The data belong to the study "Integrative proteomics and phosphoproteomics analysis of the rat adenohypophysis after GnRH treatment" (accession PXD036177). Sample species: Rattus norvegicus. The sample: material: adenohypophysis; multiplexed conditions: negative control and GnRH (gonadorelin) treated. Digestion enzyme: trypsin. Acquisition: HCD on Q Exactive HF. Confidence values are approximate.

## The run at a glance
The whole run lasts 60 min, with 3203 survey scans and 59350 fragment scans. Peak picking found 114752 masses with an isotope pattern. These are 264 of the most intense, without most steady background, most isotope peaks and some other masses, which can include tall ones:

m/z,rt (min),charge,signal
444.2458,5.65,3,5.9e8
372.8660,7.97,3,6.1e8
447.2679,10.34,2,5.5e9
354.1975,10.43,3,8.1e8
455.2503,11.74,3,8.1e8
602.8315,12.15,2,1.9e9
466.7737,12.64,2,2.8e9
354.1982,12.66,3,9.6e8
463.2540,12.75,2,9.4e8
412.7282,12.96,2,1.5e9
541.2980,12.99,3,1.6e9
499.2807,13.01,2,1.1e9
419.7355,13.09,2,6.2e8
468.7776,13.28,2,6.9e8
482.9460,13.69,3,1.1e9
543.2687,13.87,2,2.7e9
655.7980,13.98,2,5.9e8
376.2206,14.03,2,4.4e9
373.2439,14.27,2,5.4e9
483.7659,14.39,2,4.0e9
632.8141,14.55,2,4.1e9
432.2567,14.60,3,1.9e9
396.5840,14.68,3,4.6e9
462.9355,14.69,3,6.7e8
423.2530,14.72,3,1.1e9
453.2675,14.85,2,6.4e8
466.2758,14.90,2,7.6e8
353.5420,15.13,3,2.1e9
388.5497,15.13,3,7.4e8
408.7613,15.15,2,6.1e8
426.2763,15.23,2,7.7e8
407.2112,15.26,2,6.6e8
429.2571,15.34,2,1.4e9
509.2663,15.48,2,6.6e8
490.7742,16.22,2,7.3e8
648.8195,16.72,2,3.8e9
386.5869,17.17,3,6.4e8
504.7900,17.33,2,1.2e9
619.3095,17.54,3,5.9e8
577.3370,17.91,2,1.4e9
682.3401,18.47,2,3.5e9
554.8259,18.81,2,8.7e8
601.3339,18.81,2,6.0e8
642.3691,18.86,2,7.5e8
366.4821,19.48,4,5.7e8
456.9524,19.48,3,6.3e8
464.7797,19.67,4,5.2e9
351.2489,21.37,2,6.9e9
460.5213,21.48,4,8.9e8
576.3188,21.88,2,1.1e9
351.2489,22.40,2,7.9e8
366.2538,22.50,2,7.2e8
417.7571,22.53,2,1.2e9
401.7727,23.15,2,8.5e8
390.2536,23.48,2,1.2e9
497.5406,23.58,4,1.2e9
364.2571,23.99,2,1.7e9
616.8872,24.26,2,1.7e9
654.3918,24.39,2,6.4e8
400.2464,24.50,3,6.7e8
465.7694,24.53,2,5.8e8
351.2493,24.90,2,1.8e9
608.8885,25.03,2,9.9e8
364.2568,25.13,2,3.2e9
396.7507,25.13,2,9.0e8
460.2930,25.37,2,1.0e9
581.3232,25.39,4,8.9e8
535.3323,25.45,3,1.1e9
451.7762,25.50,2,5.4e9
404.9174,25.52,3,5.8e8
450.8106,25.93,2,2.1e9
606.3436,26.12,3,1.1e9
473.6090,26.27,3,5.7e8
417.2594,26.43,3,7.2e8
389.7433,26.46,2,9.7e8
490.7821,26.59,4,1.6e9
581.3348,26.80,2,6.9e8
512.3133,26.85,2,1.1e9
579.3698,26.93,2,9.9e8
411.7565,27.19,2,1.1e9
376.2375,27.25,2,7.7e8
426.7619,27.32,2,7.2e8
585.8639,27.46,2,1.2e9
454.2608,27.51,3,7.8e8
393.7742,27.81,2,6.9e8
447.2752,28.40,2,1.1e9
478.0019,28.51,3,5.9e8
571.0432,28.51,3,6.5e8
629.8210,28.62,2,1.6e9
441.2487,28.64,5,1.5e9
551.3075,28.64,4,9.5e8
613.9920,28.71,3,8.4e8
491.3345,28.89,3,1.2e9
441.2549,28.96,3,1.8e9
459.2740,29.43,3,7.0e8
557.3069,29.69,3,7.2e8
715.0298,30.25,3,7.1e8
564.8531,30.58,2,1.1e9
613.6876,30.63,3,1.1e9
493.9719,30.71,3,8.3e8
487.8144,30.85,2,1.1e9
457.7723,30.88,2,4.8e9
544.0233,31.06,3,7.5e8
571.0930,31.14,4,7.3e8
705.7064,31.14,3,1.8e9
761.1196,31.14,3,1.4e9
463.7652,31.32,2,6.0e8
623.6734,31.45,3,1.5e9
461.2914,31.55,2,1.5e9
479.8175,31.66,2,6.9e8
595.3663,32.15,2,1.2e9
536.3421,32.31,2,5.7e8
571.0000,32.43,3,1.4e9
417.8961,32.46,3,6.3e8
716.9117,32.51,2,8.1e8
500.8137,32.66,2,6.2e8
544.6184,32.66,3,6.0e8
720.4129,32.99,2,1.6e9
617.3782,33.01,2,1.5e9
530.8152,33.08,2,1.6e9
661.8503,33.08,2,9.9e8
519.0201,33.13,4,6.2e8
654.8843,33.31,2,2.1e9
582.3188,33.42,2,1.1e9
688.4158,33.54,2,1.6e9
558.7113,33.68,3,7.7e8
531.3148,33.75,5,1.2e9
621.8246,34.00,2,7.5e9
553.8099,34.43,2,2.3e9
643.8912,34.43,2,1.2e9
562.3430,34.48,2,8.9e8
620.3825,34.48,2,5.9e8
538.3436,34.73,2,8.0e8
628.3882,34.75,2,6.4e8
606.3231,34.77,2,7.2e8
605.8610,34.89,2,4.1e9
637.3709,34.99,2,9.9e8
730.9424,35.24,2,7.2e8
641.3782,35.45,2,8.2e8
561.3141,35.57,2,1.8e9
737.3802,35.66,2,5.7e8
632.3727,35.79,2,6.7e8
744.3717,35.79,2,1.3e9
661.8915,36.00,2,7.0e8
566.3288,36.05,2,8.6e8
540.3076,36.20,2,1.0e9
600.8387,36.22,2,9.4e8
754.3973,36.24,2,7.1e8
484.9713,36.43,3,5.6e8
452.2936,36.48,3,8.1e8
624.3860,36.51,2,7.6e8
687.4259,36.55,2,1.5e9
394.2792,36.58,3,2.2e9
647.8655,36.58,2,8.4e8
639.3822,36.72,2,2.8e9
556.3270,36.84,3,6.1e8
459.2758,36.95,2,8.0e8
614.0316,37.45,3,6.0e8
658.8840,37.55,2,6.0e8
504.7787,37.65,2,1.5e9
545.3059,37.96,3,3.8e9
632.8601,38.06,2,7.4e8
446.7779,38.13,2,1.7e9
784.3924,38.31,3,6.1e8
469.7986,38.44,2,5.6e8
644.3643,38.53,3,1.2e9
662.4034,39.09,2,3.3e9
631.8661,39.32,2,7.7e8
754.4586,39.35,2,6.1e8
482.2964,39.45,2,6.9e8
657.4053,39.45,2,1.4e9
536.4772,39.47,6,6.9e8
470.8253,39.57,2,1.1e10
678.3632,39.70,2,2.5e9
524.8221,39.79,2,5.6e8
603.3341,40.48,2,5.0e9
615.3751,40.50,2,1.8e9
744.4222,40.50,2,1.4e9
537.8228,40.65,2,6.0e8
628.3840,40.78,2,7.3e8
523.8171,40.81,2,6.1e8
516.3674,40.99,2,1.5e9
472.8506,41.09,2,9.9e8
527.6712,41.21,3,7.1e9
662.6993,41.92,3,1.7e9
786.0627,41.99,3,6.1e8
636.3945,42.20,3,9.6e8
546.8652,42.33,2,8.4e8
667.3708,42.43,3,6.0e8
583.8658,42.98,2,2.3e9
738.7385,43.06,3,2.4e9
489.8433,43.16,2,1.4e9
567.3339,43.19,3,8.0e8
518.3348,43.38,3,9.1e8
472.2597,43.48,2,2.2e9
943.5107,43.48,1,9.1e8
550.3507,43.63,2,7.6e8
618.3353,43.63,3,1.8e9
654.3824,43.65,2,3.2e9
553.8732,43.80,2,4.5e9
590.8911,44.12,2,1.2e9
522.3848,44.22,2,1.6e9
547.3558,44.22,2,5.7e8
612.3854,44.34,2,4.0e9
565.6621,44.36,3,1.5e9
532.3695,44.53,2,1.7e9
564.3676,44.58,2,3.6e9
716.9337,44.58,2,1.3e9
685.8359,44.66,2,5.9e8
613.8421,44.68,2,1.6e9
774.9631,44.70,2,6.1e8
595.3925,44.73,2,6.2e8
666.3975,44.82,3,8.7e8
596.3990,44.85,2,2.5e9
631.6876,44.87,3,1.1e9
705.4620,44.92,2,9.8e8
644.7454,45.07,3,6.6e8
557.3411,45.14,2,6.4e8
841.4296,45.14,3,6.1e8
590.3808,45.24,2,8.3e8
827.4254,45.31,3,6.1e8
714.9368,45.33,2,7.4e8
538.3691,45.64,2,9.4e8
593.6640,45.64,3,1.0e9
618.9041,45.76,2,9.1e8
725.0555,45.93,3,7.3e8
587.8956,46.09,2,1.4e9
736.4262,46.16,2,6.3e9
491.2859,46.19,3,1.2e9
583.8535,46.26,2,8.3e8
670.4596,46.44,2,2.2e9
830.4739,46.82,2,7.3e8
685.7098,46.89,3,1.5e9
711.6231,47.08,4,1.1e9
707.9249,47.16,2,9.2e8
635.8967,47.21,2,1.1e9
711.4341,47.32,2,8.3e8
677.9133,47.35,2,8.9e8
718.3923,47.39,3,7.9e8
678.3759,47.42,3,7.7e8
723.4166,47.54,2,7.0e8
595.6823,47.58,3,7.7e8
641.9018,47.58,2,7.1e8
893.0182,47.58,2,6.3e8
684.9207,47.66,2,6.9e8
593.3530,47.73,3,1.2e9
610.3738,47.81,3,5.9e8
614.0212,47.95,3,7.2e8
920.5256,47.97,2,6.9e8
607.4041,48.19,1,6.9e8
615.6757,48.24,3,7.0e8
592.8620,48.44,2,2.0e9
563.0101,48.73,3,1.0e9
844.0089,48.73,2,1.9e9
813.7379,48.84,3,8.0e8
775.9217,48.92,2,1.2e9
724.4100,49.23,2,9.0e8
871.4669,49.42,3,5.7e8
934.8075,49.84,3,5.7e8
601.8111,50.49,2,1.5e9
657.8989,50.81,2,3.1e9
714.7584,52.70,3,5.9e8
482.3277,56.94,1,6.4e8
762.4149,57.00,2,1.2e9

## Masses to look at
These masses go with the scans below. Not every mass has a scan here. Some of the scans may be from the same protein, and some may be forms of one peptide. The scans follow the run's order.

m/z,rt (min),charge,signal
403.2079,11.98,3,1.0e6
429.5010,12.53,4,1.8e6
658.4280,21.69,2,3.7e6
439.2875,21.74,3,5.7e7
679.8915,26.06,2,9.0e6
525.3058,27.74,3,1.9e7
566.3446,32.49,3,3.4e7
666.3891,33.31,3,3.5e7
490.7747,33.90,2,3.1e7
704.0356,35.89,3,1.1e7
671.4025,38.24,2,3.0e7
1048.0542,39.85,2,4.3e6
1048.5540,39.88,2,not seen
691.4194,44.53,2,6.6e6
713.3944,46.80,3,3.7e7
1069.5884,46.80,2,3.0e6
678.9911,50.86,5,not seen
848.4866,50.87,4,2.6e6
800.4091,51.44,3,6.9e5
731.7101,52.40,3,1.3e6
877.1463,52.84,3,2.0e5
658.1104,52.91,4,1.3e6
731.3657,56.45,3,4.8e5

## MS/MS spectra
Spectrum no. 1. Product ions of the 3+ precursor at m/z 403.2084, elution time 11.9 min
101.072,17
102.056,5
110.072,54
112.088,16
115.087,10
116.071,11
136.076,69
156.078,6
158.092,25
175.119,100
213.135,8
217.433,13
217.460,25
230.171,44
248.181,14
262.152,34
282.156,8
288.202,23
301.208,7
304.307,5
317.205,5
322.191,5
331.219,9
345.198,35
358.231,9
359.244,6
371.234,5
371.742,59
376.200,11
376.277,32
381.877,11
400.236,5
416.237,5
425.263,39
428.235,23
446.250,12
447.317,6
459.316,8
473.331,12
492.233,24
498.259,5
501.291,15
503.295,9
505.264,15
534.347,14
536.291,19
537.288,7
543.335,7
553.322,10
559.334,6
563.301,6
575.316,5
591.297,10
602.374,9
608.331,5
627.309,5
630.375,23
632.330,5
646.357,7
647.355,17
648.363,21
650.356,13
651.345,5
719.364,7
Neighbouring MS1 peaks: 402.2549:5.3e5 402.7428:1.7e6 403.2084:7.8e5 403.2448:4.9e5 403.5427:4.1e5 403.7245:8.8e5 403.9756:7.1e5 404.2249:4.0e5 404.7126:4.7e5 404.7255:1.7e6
Matches:
#1 [TMT6plex]-DM[Oxidation]YQHLR - 99%
From: Membrane-bound transcription factor site-1 protease (Mbtps1, Q9WTZ3)
What each peak is:
m/z 101.07: immonium Q
m/z 110.07: immonium H
m/z 112.09: immonium R-NH3
m/z 136.08: immonium Y
m/z 158.09: y1-NH3
m/z 175.12: y1
m/z 213.14: y3 2+
m/z 230.17: intact tag
m/z 288.20: y2
m/z 317.21: a1
m/z 345.20: b1
m/z 381.88: precursor-CH4SO 3+
m/z 425.26: y3
m/z 428.24: b2-CH4SO
m/z 492.23: b2
m/z 536.29: y4-NH3
m/z 553.32: y4
m/z 591.30: b3-CH4SO
m/z 627.31: a3

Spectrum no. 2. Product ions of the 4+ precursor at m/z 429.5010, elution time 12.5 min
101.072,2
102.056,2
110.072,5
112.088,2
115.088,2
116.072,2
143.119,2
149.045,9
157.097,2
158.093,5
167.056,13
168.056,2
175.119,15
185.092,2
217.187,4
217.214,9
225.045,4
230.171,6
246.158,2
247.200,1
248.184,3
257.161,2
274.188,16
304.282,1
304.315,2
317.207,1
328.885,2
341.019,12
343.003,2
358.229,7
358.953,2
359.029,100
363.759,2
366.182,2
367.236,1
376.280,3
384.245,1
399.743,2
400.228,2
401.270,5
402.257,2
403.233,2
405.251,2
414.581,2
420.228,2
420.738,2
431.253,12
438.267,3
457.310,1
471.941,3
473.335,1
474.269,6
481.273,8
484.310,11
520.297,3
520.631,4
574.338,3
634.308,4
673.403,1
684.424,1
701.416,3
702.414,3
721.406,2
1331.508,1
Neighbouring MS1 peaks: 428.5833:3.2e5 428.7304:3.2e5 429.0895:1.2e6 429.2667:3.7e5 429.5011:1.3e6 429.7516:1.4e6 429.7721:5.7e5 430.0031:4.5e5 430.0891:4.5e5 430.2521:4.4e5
Matches:
#1 [TMT6plex]-RK[TMT6plex]PSGPC[Carbamidomethyl]AEVR - 99%
From: KN motif and ankyrin repeat domains 1 (Kank1, A0A8I6GML0)
What each peak is:
m/z 102.06: immonium E
m/z 112.09: immonium R-NH3
m/z 158.09: y1-NH3
m/z 175.12: y1
m/z 230.17: intact tag
m/z 257.16: y2-NH3
m/z 274.19: y2
m/z 328.89: b5 3+
m/z 363.76: b2-NH3 2+
m/z 366.18: y6 2+
m/z 403.23: y3
m/z 414.58: b7 3+
m/z 474.27: y4
m/z 481.27: b9 3+
m/z 484.31: b5-NH3 2+
m/z 634.31: y5
m/z 721.41: b9 2+

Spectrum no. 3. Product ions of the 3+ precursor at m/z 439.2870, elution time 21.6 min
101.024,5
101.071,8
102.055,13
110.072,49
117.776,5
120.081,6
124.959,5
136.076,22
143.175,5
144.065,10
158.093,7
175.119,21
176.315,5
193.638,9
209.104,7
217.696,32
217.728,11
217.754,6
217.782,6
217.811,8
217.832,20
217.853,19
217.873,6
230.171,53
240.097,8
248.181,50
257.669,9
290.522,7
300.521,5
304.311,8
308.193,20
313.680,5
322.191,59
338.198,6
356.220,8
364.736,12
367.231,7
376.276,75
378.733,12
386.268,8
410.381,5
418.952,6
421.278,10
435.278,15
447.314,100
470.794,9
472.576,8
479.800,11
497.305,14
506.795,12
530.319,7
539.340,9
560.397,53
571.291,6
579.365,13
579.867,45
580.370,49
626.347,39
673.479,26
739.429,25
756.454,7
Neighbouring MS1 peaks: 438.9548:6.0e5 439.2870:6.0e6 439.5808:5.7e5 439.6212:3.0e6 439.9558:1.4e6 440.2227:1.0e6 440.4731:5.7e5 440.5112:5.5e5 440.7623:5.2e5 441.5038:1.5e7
Matches:
#1 [TMT6plex]-RQEILAK[TMT6plex] - 50%
#2 [TMT6plex]-RQELLAK[TMT6plex] - 50%
I/L variants: identical fragment masses.
From: Sphingolipid delta(4)-desaturase DES1 (Degs1, Q5XIF5)
What each peak is under the best match:
m/z 101.07: immonium Q
m/z 102.06: immonium E
m/z 193.64: b1 2+
m/z 230.17: intact tag
m/z 257.67: b2 2+
m/z 313.68: b3-NH3 2+
m/z 322.19: b3 2+
m/z 356.22: EIL internal
m/z 376.28: y1
m/z 378.73: b4 2+
m/z 386.27: b1
m/z 435.28: b5 2+
m/z 447.31: y2
m/z 470.79: b6 2+
m/z 497.31: b2-NH3
m/z 560.40: y3
m/z 626.35: b3-NH3
m/z 673.48: y4
m/z 739.43: b4-NH3
m/z 756.45: b4

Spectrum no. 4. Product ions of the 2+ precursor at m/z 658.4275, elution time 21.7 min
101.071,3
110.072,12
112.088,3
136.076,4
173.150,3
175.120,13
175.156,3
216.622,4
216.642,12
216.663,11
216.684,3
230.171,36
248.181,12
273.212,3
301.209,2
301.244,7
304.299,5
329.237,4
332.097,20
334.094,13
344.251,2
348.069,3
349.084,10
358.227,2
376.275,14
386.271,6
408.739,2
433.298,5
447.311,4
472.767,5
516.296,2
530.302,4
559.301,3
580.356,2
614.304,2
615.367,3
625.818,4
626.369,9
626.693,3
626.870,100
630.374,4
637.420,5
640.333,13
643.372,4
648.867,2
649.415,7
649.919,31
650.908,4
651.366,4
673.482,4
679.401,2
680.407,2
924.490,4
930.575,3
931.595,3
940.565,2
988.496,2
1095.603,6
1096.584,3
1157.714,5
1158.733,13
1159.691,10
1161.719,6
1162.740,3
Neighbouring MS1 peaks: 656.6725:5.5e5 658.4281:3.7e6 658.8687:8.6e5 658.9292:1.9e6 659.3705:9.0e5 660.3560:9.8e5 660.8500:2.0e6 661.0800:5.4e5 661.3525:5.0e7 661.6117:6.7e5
Matches:
#1 [TMT6plex]-RQEILAK[TMT6plex] - 40%
#2 [TMT6plex]-RQELLAK[TMT6plex] - 40%
I/L variants: identical fragment masses.
From: Sphingolipid delta(4)-desaturase DES1 (Degs1, Q5XIF5)
What each peak is under the best match:
m/z 101.07: immonium Q
m/z 112.09: immonium R-NH3
m/z 230.17: intact tag
m/z 376.28: y1
m/z 386.27: b1
m/z 447.31: y2
m/z 643.37: b3
m/z 649.42: precursor-H2O 2+
m/z 649.92: precursor-NH3 2+
m/z 673.48: y4
m/z 930.58: y6
m/z 940.57: b6

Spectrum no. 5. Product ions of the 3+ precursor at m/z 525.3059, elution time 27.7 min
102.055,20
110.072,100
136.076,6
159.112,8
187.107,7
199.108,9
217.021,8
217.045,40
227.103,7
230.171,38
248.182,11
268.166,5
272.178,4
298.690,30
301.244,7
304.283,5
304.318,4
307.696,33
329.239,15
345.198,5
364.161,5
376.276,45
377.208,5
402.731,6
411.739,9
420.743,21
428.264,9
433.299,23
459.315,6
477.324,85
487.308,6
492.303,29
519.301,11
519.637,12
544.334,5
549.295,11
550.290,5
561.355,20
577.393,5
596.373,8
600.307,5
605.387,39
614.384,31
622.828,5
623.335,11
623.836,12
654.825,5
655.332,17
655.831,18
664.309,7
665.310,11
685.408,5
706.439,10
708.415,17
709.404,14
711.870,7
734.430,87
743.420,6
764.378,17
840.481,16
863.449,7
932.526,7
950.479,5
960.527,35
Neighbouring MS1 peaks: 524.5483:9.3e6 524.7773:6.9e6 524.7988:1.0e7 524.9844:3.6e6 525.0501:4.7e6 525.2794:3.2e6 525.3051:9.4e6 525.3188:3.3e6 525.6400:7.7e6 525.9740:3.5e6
Matches:
#1 [TMT6plex]-VYLEPEHTK[TMT6plex] - 99%
From: MOB kinase activator 2 (Mob2, A0ABK0LBN8)
What each peak is:
m/z 102.06: immonium E
m/z 110.07: immonium H
m/z 136.08: immonium Y
m/z 199.11: EP-CO internal
m/z 227.10: EP internal
m/z 230.17: intact tag
m/z 298.69: y3-H2O 2+
m/z 301.24: a1
m/z 307.70: y3 2+
m/z 329.24: b1
m/z 364.16: PEH internal
m/z 376.28: y1
m/z 411.74: y5-H2O 2+
m/z 420.74: y5 2+
m/z 459.32: y2-H2O
m/z 477.32: y2
m/z 492.30: b2
m/z 519.30: precursor-H2O 3+
m/z 519.64: precursor-H2O 3+ isotope
m/z 549.30: b7 2+
m/z 577.39: a3
m/z 596.37: y3-H2O
m/z 605.39: b3
m/z 614.38: y3
m/z 623.34: y8 2+
m/z 623.84: y8 2+ isotope
m/z 706.44: a4
m/z 734.43: b4
m/z 743.42: y4
m/z 840.48: y5
m/z 932.53: a6
m/z 960.53: b6

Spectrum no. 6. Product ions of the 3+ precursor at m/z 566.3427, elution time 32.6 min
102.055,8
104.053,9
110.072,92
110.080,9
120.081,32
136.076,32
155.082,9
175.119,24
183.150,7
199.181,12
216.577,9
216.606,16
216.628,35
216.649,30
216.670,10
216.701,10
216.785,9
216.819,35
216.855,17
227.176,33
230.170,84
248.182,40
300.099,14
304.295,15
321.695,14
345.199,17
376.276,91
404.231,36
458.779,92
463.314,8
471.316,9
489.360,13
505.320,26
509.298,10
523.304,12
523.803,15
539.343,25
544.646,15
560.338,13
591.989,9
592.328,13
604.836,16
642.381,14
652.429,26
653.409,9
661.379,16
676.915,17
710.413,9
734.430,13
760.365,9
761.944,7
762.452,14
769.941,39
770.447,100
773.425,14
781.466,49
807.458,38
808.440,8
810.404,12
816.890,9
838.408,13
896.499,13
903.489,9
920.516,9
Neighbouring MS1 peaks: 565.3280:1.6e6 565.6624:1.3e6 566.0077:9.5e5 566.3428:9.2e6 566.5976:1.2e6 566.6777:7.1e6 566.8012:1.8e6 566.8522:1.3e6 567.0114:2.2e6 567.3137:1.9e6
Matches:
#1 [TMT6plex]-DK[TMT6plex]VDEYIK[TMT6plex] - 99%
From: NEDD8-conjugating enzyme UBE2F (Ube2f, Q5U203)
What each peak is:
m/z 102.06: immonium E
m/z 136.08: immonium Y
m/z 230.17: intact tag
m/z 345.20: b1
m/z 376.28: y1
m/z 458.78: b4 2+
m/z 489.36: y2
m/z 523.30: b5 2+
m/z 523.80: b5 2+ isotope
m/z 560.34: precursor-H2O 3+
m/z 604.84: b6 2+
m/z 652.43: y3
m/z 661.38: b7 2+
m/z 676.92: y7 2+
m/z 781.47: y4
m/z 896.50: y5

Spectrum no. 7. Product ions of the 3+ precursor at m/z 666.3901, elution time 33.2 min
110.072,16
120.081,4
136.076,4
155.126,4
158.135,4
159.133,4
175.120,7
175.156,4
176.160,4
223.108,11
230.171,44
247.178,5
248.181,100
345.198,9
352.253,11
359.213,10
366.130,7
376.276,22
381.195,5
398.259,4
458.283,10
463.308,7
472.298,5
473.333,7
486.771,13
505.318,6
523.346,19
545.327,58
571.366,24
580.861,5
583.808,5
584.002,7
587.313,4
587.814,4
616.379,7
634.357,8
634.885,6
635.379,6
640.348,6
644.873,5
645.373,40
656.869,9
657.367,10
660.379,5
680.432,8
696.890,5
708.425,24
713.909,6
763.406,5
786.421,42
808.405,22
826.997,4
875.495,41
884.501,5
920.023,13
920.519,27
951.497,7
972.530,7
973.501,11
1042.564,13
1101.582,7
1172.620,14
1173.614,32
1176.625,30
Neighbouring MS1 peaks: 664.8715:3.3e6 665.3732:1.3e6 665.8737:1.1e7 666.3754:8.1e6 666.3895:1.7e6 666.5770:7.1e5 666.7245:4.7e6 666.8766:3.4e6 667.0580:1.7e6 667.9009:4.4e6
Matches: unknown

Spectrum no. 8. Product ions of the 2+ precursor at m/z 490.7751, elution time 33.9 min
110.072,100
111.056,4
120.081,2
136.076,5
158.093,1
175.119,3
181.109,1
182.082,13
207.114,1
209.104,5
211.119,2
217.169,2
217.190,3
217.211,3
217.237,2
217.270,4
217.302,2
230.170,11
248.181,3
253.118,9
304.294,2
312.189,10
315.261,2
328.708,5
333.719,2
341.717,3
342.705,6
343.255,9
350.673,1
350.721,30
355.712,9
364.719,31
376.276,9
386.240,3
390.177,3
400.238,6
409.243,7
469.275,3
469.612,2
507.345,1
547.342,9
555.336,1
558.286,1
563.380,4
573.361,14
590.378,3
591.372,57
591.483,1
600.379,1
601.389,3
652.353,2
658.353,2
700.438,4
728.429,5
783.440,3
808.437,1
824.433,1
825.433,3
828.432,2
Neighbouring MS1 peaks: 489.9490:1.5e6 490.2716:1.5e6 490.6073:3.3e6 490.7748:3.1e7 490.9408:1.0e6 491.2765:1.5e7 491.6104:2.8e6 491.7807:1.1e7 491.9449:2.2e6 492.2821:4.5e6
Matches: unassigned

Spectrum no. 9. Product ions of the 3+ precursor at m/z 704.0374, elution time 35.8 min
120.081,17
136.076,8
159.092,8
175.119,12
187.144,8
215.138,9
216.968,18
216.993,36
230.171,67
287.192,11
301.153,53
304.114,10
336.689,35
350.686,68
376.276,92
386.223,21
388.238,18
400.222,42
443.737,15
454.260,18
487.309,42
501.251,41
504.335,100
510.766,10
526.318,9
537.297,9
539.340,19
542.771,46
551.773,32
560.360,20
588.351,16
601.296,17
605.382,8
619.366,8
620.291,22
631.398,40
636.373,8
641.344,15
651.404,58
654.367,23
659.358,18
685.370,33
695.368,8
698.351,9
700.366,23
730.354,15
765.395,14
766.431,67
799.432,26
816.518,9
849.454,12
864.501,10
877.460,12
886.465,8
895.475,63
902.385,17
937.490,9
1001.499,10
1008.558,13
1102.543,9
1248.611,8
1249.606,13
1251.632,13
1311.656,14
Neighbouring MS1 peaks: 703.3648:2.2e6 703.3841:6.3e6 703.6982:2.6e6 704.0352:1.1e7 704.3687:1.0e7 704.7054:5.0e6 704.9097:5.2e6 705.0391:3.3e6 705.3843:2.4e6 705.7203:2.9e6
Matches:
#1 [TMT6plex]-SHM[Oxidation]VVSDTLEDFQK[TMT6plex] - 99%
From: Bifunctional glutamate/proline--tRNA ligase (Eprs1, A0A8I6GJ92)
What each peak is:
m/z 120.08: immonium F
m/z 187.14: TL-CO internal
m/z 215.14: TL internal
m/z 230.17: intact tag
m/z 301.15: b3 2+
m/z 304.11: SDT internal
m/z 350.69: b4 2+
m/z 376.28: y1
m/z 400.22: b5 2+
m/z 443.74: b6 2+
m/z 454.26: b2
m/z 487.31: y2-NH3
m/z 501.25: b7 2+
m/z 504.34: y2
m/z 537.30: b3-CH4SO
m/z 542.77: b8-H2O 2+
m/z 551.77: b8 2+
m/z 601.30: b3
m/z 651.40: y3
m/z 700.37: b4
m/z 730.35: b11 2+
m/z 766.43: y4
m/z 799.43: b5
m/z 877.46: y5-H2O
m/z 886.47: b6
m/z 895.48: y5
m/z 937.49: b7-CH4SO
m/z 1001.50: b7
m/z 1008.56: y6
m/z 1102.54: b8
m/z 1311.66: y9

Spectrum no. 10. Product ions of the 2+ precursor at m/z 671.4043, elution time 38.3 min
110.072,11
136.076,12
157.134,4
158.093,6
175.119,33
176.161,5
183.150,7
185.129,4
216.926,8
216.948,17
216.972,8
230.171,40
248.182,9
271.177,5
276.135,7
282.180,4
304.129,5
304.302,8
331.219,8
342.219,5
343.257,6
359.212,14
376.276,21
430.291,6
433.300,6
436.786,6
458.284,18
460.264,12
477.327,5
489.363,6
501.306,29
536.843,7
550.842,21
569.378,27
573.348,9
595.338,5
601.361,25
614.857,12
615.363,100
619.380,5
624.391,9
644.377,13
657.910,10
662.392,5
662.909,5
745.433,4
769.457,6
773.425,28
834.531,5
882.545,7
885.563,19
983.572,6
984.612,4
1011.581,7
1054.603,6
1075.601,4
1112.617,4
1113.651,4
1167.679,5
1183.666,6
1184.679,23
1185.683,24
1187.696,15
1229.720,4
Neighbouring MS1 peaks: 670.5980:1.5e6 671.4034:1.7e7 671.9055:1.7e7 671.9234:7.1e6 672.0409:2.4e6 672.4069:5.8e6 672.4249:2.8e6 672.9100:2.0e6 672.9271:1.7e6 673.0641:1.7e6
Matches:
#1 [TMT6plex]-TELAEPIAIR - 99%
From: Bifunctional glutamate/proline--tRNA ligase (Eprs1, A0A8I6GJ92)
What each peak is:
m/z 158.09: y1-NH3
m/z 175.12: y1
m/z 230.17: intact tag
m/z 271.18: y2-NH3
m/z 282.18: PIA internal
m/z 331.22: b1
m/z 342.22: y3-NH3
m/z 460.26: b2
m/z 569.38: y5
m/z 573.35: b3
m/z 644.38: b4
m/z 662.39: precursor-H2O 2+
m/z 745.43: a5
m/z 769.46: y7
m/z 773.43: b5
m/z 882.55: y8
m/z 983.57: b7
m/z 1011.58: y9
m/z 1054.60: b8
m/z 1167.68: b9

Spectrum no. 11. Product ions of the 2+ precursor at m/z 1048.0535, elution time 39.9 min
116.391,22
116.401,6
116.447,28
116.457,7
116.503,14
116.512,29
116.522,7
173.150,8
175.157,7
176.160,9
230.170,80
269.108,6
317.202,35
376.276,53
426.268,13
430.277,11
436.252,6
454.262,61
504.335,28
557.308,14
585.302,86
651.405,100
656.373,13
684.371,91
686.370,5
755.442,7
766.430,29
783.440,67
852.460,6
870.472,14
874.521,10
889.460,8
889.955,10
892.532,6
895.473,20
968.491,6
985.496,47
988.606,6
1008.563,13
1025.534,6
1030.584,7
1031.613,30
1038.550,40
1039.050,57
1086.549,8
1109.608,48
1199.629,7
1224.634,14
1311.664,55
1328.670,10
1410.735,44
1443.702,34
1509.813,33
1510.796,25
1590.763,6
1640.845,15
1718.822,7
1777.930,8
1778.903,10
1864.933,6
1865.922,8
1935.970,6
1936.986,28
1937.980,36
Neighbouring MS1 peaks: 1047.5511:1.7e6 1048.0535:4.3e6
Matches:
#1 [TMT6plex]-SHMVVSDTLEDFQK[TMT6plex] with an M+1 precursor - 99%
From: Bifunctional glutamate/proline--tRNA ligase (Eprs1, A0A8I6GJ92)
What each peak is:
m/z 230.17: intact tag
m/z 269.11: HM internal
m/z 317.20: b1
m/z 376.28: y1
m/z 426.27: a2
m/z 436.25: b2-H2O
m/z 454.26: b2
m/z 504.34: y2
m/z 557.31: a3
m/z 585.30: b3
m/z 651.41: y3
m/z 656.37: a4
m/z 684.37: b4
m/z 755.44: a5
m/z 766.43: y4
m/z 783.44: b5
m/z 852.46: b6-H2O
m/z 870.47: b6
m/z 889.46: y13 2+
m/z 889.96: y13 2+ isotope
m/z 895.47: y5
m/z 985.50: b7
m/z 1008.56: y6
m/z 1038.55: precursor-H2O 2+
m/z 1039.05: precursor-H2O 2+ isotope
m/z 1086.55: b8
m/z 1109.61: y7
m/z 1199.63: b9
m/z 1224.63: y8
m/z 1311.66: y9
m/z 1328.67: b10
m/z 1410.74: y10
m/z 1443.70: b11
m/z 1509.81: y11
m/z 1590.76: b12
m/z 1640.85: y12
m/z 1718.82: b13

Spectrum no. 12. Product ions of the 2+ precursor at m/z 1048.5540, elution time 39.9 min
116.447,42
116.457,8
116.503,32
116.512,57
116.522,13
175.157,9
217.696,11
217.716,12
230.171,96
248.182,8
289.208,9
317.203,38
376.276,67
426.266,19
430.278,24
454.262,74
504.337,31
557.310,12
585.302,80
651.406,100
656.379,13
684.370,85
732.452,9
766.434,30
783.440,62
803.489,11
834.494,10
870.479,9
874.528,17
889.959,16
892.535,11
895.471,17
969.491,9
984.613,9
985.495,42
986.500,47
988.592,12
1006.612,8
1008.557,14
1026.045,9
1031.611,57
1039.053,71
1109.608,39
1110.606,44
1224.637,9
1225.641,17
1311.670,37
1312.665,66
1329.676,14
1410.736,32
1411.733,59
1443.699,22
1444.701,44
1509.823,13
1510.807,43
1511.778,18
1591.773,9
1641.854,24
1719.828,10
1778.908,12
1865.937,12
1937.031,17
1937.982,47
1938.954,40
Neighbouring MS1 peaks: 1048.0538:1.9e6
Matches:
#1 [TMT6plex]-SHMVVSDTLEDFQK[TMT6plex] with an M+2 precursor - 99%
From: Bifunctional glutamate/proline--tRNA ligase (Eprs1, A0A8I6GJ92)
What each peak is:
m/z 230.17: intact tag
m/z 289.21: a1
m/z 317.20: b1
m/z 376.28: y1
m/z 426.27: a2
m/z 454.26: b2
m/z 504.34: y2
m/z 557.31: a3
m/z 585.30: b3
m/z 651.41: y3
m/z 656.38: a4
m/z 684.37: b4
m/z 766.43: y4
m/z 783.44: b5
m/z 870.48: b6
m/z 895.47: y5
m/z 985.50: b7
m/z 986.50: b7 isotope
m/z 1008.56: y6
m/z 1039.05: precursor-NH3 2+
m/z 1109.61: y7
m/z 1110.61: y7 isotope
m/z 1224.64: y8
m/z 1225.64: y8 isotope
m/z 1311.67: y9
m/z 1312.67: y9 isotope
m/z 1410.74: y10
m/z 1411.73: y10 isotope
m/z 1443.70: b11
m/z 1444.70: b11 isotope
m/z 1509.82: y11

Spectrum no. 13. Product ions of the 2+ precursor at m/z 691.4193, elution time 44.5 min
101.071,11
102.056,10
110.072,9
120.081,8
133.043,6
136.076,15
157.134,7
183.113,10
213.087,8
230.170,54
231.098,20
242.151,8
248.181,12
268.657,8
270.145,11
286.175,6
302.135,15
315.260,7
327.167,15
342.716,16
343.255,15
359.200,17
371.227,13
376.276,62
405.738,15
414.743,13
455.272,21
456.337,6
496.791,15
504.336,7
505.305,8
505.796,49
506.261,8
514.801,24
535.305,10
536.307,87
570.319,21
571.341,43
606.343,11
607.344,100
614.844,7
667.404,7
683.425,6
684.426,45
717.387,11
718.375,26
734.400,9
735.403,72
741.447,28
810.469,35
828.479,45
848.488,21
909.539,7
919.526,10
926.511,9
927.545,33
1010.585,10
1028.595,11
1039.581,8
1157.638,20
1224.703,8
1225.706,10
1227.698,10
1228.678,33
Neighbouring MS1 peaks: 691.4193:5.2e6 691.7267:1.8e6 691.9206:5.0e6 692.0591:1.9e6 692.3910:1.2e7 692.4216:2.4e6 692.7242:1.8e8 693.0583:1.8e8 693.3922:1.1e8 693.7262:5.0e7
Matches:
#1 [TMT6plex]-ILGMAYGAK[TMT6plex] - 60%
From: ATP synthase F(0) complex subunit e, mitochondrial (Atp5me, P29419), if the peptide is right
What each peak is:
m/z 136.08: immonium Y
m/z 230.17: intact tag
m/z 315.26: a1
m/z 343.26: b1
m/z 376.28: y1
m/z 456.34: b2
m/z 504.34: y3
m/z 667.40: y4
m/z 1039.58: y8

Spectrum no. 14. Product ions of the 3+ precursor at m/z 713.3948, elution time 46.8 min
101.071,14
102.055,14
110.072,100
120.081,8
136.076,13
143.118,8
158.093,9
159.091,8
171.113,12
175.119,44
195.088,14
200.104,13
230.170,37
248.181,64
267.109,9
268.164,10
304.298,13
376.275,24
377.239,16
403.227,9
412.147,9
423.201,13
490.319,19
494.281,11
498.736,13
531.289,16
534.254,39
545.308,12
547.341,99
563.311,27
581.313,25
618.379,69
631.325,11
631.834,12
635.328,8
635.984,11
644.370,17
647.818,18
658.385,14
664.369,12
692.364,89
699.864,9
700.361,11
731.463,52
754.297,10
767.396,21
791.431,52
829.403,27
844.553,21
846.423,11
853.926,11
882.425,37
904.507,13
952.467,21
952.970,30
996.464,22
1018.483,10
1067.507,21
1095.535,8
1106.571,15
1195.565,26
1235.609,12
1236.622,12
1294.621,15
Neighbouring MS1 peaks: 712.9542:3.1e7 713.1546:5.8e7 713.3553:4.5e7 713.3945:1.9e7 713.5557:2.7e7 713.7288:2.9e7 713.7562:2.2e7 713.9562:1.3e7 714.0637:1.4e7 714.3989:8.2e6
Matches:
#1 [TMT6plex]-TYSWDNAQVILAGNK[TMT6plex] - 99%
From: Ras-related protein Rab-3C (Rab3c, P62824)
What each peak is:
m/z 101.07: immonium Q
m/z 136.08: immonium Y
m/z 159.09: immonium W
m/z 230.17: intact tag
m/z 376.28: y1
m/z 490.32: y2
m/z 494.28: b2
m/z 547.34: y3
m/z 563.31: b3-H2O
m/z 581.31: b3
m/z 618.38: y4
m/z 731.46: y5
m/z 767.40: b4
m/z 844.55: y6
m/z 882.43: b5
m/z 996.46: b6
m/z 1067.51: b7
m/z 1195.57: b8
m/z 1294.62: b9

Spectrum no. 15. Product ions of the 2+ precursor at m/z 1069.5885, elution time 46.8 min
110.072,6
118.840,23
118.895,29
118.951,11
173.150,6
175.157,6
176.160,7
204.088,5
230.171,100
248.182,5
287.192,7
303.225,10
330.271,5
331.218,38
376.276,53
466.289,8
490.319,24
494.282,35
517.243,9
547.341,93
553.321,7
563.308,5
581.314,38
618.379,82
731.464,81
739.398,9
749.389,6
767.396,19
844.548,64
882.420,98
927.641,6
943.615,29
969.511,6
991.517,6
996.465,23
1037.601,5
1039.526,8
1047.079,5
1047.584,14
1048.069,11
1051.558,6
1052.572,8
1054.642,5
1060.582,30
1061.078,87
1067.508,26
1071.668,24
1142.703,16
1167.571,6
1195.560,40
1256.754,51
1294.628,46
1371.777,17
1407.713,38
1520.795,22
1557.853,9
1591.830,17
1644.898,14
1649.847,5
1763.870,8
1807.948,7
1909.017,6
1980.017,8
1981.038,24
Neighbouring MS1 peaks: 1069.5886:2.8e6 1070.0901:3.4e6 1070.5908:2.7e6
Same neutral mass as scan 14, at another charge and at about the same time. Shared peaks include that scan's b8, b9, y1, y2, y3, y4, y5 and y6.
Matches:
#1 [TMT6plex]-TYSWDNAQVILAGNK[TMT6plex] - 99%
From: Ras-related protein Rab-3C (Rab3c, P62824)
What each peak is:
m/z 230.17: intact tag
m/z 303.23: a1
m/z 331.22: b1
m/z 376.28: y1
m/z 466.29: a2
m/z 490.32: y2
m/z 494.28: b2
m/z 547.34: y3
m/z 553.32: a3
m/z 563.31: b3-H2O
m/z 581.31: b3
m/z 618.38: y4
m/z 731.46: y5
m/z 739.40: a4
m/z 749.39: b4-H2O
m/z 767.40: b4
m/z 844.55: y6
m/z 882.42: b5
m/z 943.62: y7
m/z 996.47: b6
m/z 1054.64: y8-NH3
m/z 1060.58: precursor-H2O 2+
m/z 1061.08: precursor-NH3 2+
m/z 1067.51: b7
m/z 1071.67: y8
m/z 1142.70: y9
m/z 1167.57: a8
m/z 1195.56: b8
m/z 1256.75: y10
m/z 1294.63: b9
m/z 1371.78: y11
m/z 1407.71: b10
m/z 1520.80: b11
m/z 1557.85: y12
m/z 1591.83: b12
m/z 1644.90: y13
m/z 1807.95: y14

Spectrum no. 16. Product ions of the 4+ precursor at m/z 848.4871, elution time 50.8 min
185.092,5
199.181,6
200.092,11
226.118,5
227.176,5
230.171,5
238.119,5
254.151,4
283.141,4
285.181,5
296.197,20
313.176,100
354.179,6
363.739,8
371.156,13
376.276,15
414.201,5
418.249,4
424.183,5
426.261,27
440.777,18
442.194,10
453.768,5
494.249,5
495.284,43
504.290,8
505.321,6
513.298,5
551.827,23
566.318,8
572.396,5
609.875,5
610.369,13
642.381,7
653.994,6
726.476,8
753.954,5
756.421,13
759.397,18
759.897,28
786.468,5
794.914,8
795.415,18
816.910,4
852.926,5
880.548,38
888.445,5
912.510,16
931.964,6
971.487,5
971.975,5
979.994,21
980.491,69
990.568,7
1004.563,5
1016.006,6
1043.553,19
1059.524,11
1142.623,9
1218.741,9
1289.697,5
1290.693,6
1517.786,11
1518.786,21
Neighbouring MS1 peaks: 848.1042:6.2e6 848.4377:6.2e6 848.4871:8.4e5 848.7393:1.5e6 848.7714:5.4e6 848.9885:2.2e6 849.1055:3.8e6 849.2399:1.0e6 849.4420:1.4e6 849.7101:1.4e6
Matches:
#1 [TMT6plex]-GPPPSGIATLVSGIAGGGTPGQAPGALPGPGPVK[TMT6plex] - 60%
From: Dynactin subunit 1 (C4h2orf81, A0ABK0LN67), if the peptide is right
What each peak is:
m/z 230.17: intact tag
m/z 363.74: y5 2+
m/z 376.28: y1
m/z 440.78: y7 2+
m/z 572.40: y3
m/z 609.88: y11 2+
m/z 726.48: y5
m/z 786.47: y15 2+
m/z 880.55: y7
m/z 1218.74: y11

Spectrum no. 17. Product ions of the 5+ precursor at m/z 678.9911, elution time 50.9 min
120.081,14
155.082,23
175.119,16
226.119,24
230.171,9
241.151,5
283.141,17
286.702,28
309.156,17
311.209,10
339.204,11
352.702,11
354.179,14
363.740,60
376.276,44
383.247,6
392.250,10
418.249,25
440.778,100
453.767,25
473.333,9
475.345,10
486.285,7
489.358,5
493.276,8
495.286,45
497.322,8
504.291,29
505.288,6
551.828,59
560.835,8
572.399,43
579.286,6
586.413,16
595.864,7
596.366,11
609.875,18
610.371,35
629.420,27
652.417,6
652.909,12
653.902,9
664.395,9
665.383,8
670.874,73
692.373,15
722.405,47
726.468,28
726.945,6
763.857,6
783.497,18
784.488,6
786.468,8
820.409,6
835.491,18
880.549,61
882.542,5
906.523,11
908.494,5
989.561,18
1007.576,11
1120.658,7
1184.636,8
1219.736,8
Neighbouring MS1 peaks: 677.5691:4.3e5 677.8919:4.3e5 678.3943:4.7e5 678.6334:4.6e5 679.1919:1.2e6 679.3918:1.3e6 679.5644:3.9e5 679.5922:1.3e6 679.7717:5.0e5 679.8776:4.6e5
Matches:
#1 [TMT6plex]-GPPPSGIATLVSGIAGGGTPGQAPGALPGPGPVK[TMT6plex] - 99%
From: Dynactin subunit 1 (C4h2orf81, A0ABK0LN67)
What each peak is:
m/z 155.08: PG internal
m/z 226.12: APG internal
m/z 230.17: intact tag
m/z 283.14: PGQ internal
m/z 286.70: y3 2+
m/z 309.16: PGPG internal
m/z 339.20: PGAL internal
m/z 354.18: PGQA internal
m/z 363.74: y5 2+
m/z 376.28: y1
m/z 392.25: y6 2+
m/z 440.78: y7 2+
m/z 475.35: y2
m/z 493.28: PGALPG internal
m/z 497.32: y8 2+
m/z 572.40: y3
m/z 609.88: y11 2+
m/z 629.42: y4
m/z 665.38: b5
m/z 722.41: b6
m/z 726.47: y5
m/z 783.50: y6
m/z 786.47: y15 2+
m/z 835.49: b7
m/z 880.55: y7
m/z 906.52: b8
m/z 989.56: b9-H2O
m/z 1007.58: b9
m/z 1120.66: b10
m/z 1219.74: b11

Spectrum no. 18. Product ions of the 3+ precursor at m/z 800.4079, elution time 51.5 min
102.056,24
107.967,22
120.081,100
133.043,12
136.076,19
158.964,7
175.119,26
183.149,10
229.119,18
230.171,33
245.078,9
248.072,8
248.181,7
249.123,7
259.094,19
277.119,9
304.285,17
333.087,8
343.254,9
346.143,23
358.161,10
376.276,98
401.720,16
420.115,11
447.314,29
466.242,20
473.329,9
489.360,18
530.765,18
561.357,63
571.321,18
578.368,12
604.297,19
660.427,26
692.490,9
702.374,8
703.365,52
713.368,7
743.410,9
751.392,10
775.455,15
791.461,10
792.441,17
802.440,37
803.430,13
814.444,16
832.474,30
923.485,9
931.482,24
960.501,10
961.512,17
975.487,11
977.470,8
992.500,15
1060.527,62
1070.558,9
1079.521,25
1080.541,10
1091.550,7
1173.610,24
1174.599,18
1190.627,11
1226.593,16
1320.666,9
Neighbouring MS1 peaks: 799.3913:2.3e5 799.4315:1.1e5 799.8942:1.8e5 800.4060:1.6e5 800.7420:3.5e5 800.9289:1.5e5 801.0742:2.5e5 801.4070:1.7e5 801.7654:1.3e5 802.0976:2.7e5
Matches:
#1 [TMT6plex]-DMQVVEELFSC[Carbamidomethyl]GDVNAK[TMT6plex] - 99%
From: KN motif and ankyrin repeat domains 1 (Kank1, A0A8I6GML0)
What each peak is:
m/z 102.06: immonium E
m/z 120.08: immonium F
m/z 133.04: immonium C(cam)
m/z 229.12: VE internal
m/z 230.17: intact tag
m/z 248.07: SC[Carbamidomethyl] internal
m/z 259.09: EE internal
m/z 333.09: C[Carbamidomethyl]GD internal
m/z 358.16: VEE internal
m/z 376.28: y1
m/z 447.31: y2
m/z 561.36: y3
m/z 604.30: b3
m/z 660.43: y4
m/z 703.37: b4
m/z 775.46: y5
m/z 802.44: b5
m/z 832.47: y6
m/z 931.48: b6
m/z 975.49: y7-NH3
m/z 992.50: y7
m/z 1060.53: b7
m/z 1079.52: y8
m/z 1173.61: b8
m/z 1226.59: y9
m/z 1320.67: b9

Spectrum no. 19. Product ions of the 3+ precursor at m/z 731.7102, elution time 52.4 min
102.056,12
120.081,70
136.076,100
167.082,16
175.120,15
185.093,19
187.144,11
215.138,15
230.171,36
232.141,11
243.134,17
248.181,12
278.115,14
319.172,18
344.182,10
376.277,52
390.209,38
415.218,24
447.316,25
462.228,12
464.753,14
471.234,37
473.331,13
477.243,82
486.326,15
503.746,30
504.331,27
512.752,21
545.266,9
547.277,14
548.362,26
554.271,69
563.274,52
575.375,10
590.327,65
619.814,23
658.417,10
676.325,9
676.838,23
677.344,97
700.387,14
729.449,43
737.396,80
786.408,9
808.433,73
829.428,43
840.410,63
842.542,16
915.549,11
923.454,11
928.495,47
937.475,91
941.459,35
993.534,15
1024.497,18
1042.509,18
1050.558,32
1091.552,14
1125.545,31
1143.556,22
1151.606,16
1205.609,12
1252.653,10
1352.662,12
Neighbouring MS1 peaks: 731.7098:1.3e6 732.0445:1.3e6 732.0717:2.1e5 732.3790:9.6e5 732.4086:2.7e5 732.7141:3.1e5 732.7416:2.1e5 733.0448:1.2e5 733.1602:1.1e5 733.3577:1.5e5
Matches:
#1 [TMT6plex]-FAGGDYTTTLEAFISASGR - 99%
From: Bifunctional glutamate/proline--tRNA ligase (Eprs1, A0A8I6GJ92)
What each peak is:
m/z 102.06: immonium E
m/z 120.08: immonium F
m/z 136.08: immonium Y
m/z 175.12: y1
m/z 187.14: TL-CO internal
m/z 215.14: TL internal
m/z 230.17: intact tag
m/z 232.14: y2
m/z 243.13: LE internal
m/z 319.17: y3
m/z 344.18: TLE internal
m/z 390.21: y4
m/z 415.22: TLEA internal
m/z 477.24: y5
m/z 590.33: y6
m/z 677.34: b5
m/z 737.40: y7
m/z 808.43: y8
m/z 840.41: b6
m/z 923.45: b7-H2O
m/z 937.48: y9
m/z 941.46: b7
m/z 1024.50: b8-H2O
m/z 1042.51: b8
m/z 1050.56: y10
m/z 1125.55: b9-H2O
m/z 1143.56: b9
m/z 1151.61: y11
m/z 1252.65: y12

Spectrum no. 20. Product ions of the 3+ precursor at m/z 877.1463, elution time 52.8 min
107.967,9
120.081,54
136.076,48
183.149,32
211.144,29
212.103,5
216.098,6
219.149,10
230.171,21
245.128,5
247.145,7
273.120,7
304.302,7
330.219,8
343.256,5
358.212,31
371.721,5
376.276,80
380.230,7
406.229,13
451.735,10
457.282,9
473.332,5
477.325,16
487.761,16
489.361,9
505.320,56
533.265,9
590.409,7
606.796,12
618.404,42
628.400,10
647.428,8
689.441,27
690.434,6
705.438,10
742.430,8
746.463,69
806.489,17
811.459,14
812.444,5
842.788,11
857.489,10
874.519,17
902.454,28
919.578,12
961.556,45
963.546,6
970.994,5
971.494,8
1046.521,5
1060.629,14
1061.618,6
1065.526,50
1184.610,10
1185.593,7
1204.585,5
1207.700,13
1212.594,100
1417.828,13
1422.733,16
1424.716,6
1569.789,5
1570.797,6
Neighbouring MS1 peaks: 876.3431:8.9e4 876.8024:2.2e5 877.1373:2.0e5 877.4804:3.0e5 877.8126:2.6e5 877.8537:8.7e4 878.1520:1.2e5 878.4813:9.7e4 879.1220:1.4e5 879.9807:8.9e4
Matches:
#1 [TMT6plex]-LGVENC[Carbamidomethyl]YFPIFVSQGALEK[TMT6plex] - 99%
From: Bifunctional glutamate/proline--tRNA ligase (Eprs1, A0A8I6GJ92)
What each peak is:
m/z 120.08: immonium F
m/z 136.08: immonium Y
m/z 183.15: PI-CO internal
m/z 211.14: PI internal
m/z 216.10: SQ internal
m/z 219.15: FV-CO internal
m/z 230.17: intact tag
m/z 245.13: FP internal
m/z 247.15: FV internal
m/z 273.12: SQG internal
m/z 343.26: b1
m/z 358.21: FPI internal
m/z 376.28: y1
m/z 457.28: PIFV internal
m/z 505.32: y2
m/z 618.40: y3
m/z 689.44: y4
m/z 742.43: b5
m/z 746.46: y5
m/z 857.49: y6-NH3
m/z 874.52: y6
m/z 902.45: b6
m/z 961.56: y7
m/z 1060.63: y8
m/z 1065.53: b7
m/z 1207.70: y9
m/z 1212.59: b8
m/z 1417.83: y11
m/z 1422.73: b10
m/z 1569.79: b11
m/z 1570.80: b11 isotope

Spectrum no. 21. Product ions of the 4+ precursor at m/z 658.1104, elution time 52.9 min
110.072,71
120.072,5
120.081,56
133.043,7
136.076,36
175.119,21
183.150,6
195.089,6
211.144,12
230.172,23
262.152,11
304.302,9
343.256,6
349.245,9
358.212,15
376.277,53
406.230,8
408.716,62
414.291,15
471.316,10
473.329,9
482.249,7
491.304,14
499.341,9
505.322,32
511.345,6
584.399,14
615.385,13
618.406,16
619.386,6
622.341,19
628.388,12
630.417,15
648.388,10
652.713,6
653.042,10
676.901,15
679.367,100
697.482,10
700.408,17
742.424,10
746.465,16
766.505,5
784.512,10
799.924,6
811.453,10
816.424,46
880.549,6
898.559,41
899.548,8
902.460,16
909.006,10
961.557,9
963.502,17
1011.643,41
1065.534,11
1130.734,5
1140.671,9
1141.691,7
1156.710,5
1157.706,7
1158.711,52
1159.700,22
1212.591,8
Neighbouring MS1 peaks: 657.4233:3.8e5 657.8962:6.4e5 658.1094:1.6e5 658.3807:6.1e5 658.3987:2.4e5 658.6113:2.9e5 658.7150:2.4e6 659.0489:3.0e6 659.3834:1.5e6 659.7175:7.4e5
Same neutral mass as scan 20, at another charge and at about the same time. Recurring here: scan 20's b6, b7, b8, y1, y2, y3, y5 and y7.
Matches:
#1 [TMT6plex]-LGVENC[Carbamidomethyl]YFPIFVSQGALEK[TMT6plex] - 99%
From: Bifunctional glutamate/proline--tRNA ligase (Eprs1, A0A8I6GJ92)
What each peak is:
m/z 120.08: immonium F
m/z 133.04: immonium C(cam)
m/z 136.08: immonium Y
m/z 230.17: intact tag
m/z 343.26: b1
m/z 358.21: FPI internal
m/z 376.28: y1
m/z 499.34: b3
m/z 505.32: y2
m/z 618.41: y3
m/z 628.39: b4
m/z 700.41: y11-H2O 2+
m/z 742.42: b5
m/z 746.47: y5
m/z 902.46: b6
m/z 961.56: y7
m/z 1065.53: b7
m/z 1212.59: b8

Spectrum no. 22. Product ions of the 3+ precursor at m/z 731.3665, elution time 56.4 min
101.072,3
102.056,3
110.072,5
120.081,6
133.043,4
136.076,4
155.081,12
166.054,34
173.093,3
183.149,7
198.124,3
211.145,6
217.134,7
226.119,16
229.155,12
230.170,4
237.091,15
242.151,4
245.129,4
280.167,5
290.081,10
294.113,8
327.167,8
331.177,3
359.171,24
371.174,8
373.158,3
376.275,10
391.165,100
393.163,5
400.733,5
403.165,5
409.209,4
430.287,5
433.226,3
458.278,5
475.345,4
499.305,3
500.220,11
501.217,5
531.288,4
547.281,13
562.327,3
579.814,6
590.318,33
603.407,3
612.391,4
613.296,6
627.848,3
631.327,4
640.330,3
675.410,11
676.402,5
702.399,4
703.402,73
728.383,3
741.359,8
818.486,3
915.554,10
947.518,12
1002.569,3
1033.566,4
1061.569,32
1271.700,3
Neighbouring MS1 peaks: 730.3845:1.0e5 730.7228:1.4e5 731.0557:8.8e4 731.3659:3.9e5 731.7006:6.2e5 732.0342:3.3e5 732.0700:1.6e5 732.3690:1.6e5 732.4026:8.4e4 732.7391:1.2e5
Matches:
#1 [TMT6plex]-SLC[Carbamidomethyl]IPFNPLC[Carbamidomethyl]ELQPGAM[Oxidation] - 99%
From: Bifunctional glutamate/proline--tRNA ligase (Eprs1, A0A8I6GJ92)
What each peak is:
m/z 101.07: immonium Q
m/z 102.06: immonium E
m/z 120.08: immonium F
m/z 133.04: immonium C(cam)
m/z 155.08: PG internal
m/z 166.05: y1
m/z 173.09: y2-CH4SO
m/z 183.15: IP-CO internal
m/z 198.12: QP-CO internal
m/z 211.15: IP internal
m/z 217.13: PF-CO internal
m/z 226.12: QP internal
m/z 230.17: intact tag
m/z 237.09: y2
m/z 242.15: LQ internal
m/z 245.13: PF internal
m/z 290.08: C[Carbamidomethyl]E internal
m/z 294.11: y3
m/z 327.17: y4-CH4SO
m/z 359.17: PFN internal
m/z 371.17: C[Carbamidomethyl]IP internal
m/z 391.17: y4
m/z 403.17: LC[Carbamidomethyl]E internal
m/z 430.29: b2
m/z 500.22: PLC[Carbamidomethyl]E internal
m/z 562.33: a3
m/z 590.32: b3
m/z 675.41: a4
m/z 703.40: b4
m/z 741.36: PLC[Carbamidomethyl]ELQ internal
m/z 947.52: b6
m/z 1033.57: a7
m/z 1061.57: b7
m/z 1271.70: b9

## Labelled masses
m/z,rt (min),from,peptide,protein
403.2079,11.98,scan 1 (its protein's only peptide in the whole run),[TMT6plex]-DM[Oxidation]YQHLR,Mbtps1 (rests on one peptide)
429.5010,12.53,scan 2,[TMT6plex]-RK[TMT6plex]PSGPC[Carbamidomethyl]AEVR,Kank1
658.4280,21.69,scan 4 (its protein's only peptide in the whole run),[TMT6plex]-RQEILAK[TMT6plex] (I or L uncertain),Degs1 (rests on one peptide)
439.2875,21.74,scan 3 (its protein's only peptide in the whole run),[TMT6plex]-RQEILAK[TMT6plex] (I or L uncertain),Degs1 (rests on one peptide)
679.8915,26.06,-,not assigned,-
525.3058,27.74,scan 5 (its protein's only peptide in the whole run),[TMT6plex]-VYLEPEHTK[TMT6plex],Mob2 (rests on one peptide)
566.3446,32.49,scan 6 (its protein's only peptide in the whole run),[TMT6plex]-DK[TMT6plex]VDEYIK[TMT6plex],Ube2f (rests on one peptide)
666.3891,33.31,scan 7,not assigned,-
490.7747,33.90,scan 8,not assigned,-
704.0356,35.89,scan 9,[TMT6plex]-SHM[Oxidation]VVSDTLEDFQK[TMT6plex],Eprs1
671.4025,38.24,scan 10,[TMT6plex]-TELAEPIAIR,Eprs1
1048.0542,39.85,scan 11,[TMT6plex]-SHMVVSDTLEDFQK[TMT6plex] with an M+1 precursor,Eprs1
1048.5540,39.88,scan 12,[TMT6plex]-SHMVVSDTLEDFQK[TMT6plex] with an M+2 precursor,Eprs1
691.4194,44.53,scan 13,[TMT6plex]-ILGMAYGAK[TMT6plex] (uncertain),"Atp5me, if the peptide is right"
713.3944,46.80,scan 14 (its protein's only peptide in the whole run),[TMT6plex]-TYSWDNAQVILAGNK[TMT6plex],Rab3c (rests on one peptide)
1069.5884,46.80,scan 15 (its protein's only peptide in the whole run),[TMT6plex]-TYSWDNAQVILAGNK[TMT6plex],Rab3c (rests on one peptide)
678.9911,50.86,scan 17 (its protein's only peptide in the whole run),[TMT6plex]-GPPPSGIATLVSGIAGGGTPGQAPGALPGPGPVK[TMT6plex],C4h2orf81 (rests on one peptide)
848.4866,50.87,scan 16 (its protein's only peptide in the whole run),[TMT6plex]-GPPPSGIATLVSGIAGGGTPGQAPGALPGPGPVK[TMT6plex] (uncertain),"C4h2orf81, if the peptide is right (rests on one peptide)"
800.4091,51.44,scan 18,[TMT6plex]-DMQVVEELFSC[Carbamidomethyl]GDVNAK[TMT6plex],Kank1
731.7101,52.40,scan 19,[TMT6plex]-FAGGDYTTTLEAFISASGR,Eprs1
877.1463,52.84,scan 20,[TMT6plex]-LGVENC[Carbamidomethyl]YFPIFVSQGALEK[TMT6plex],Eprs1
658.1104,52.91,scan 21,[TMT6plex]-LGVENC[Carbamidomethyl]YFPIFVSQGALEK[TMT6plex],Eprs1
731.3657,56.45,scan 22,[TMT6plex]-SLC[Carbamidomethyl]IPFNPLC[Carbamidomethyl]ELQPGAM[Oxidation],Eprs1

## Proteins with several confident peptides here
- Scans 2 and 18: 2 peptides of KN motif and ankyrin repeat domains 1 (Kank1, A0A8I6GML0). These scans cover residues 96-106 and 1250-1266 of its 1389 residues.
- Scans 9, 10, 11, 12, 19, 20, 21 and 22: 5 peptides of Bifunctional glutamate/proline--tRNA ligase (Eprs1, A0A8I6GJ92). These scans cover residues 1078-1096, 1117-1126, 1223-1241, 1429-1442 and 1485-1501 of its 1519 residues.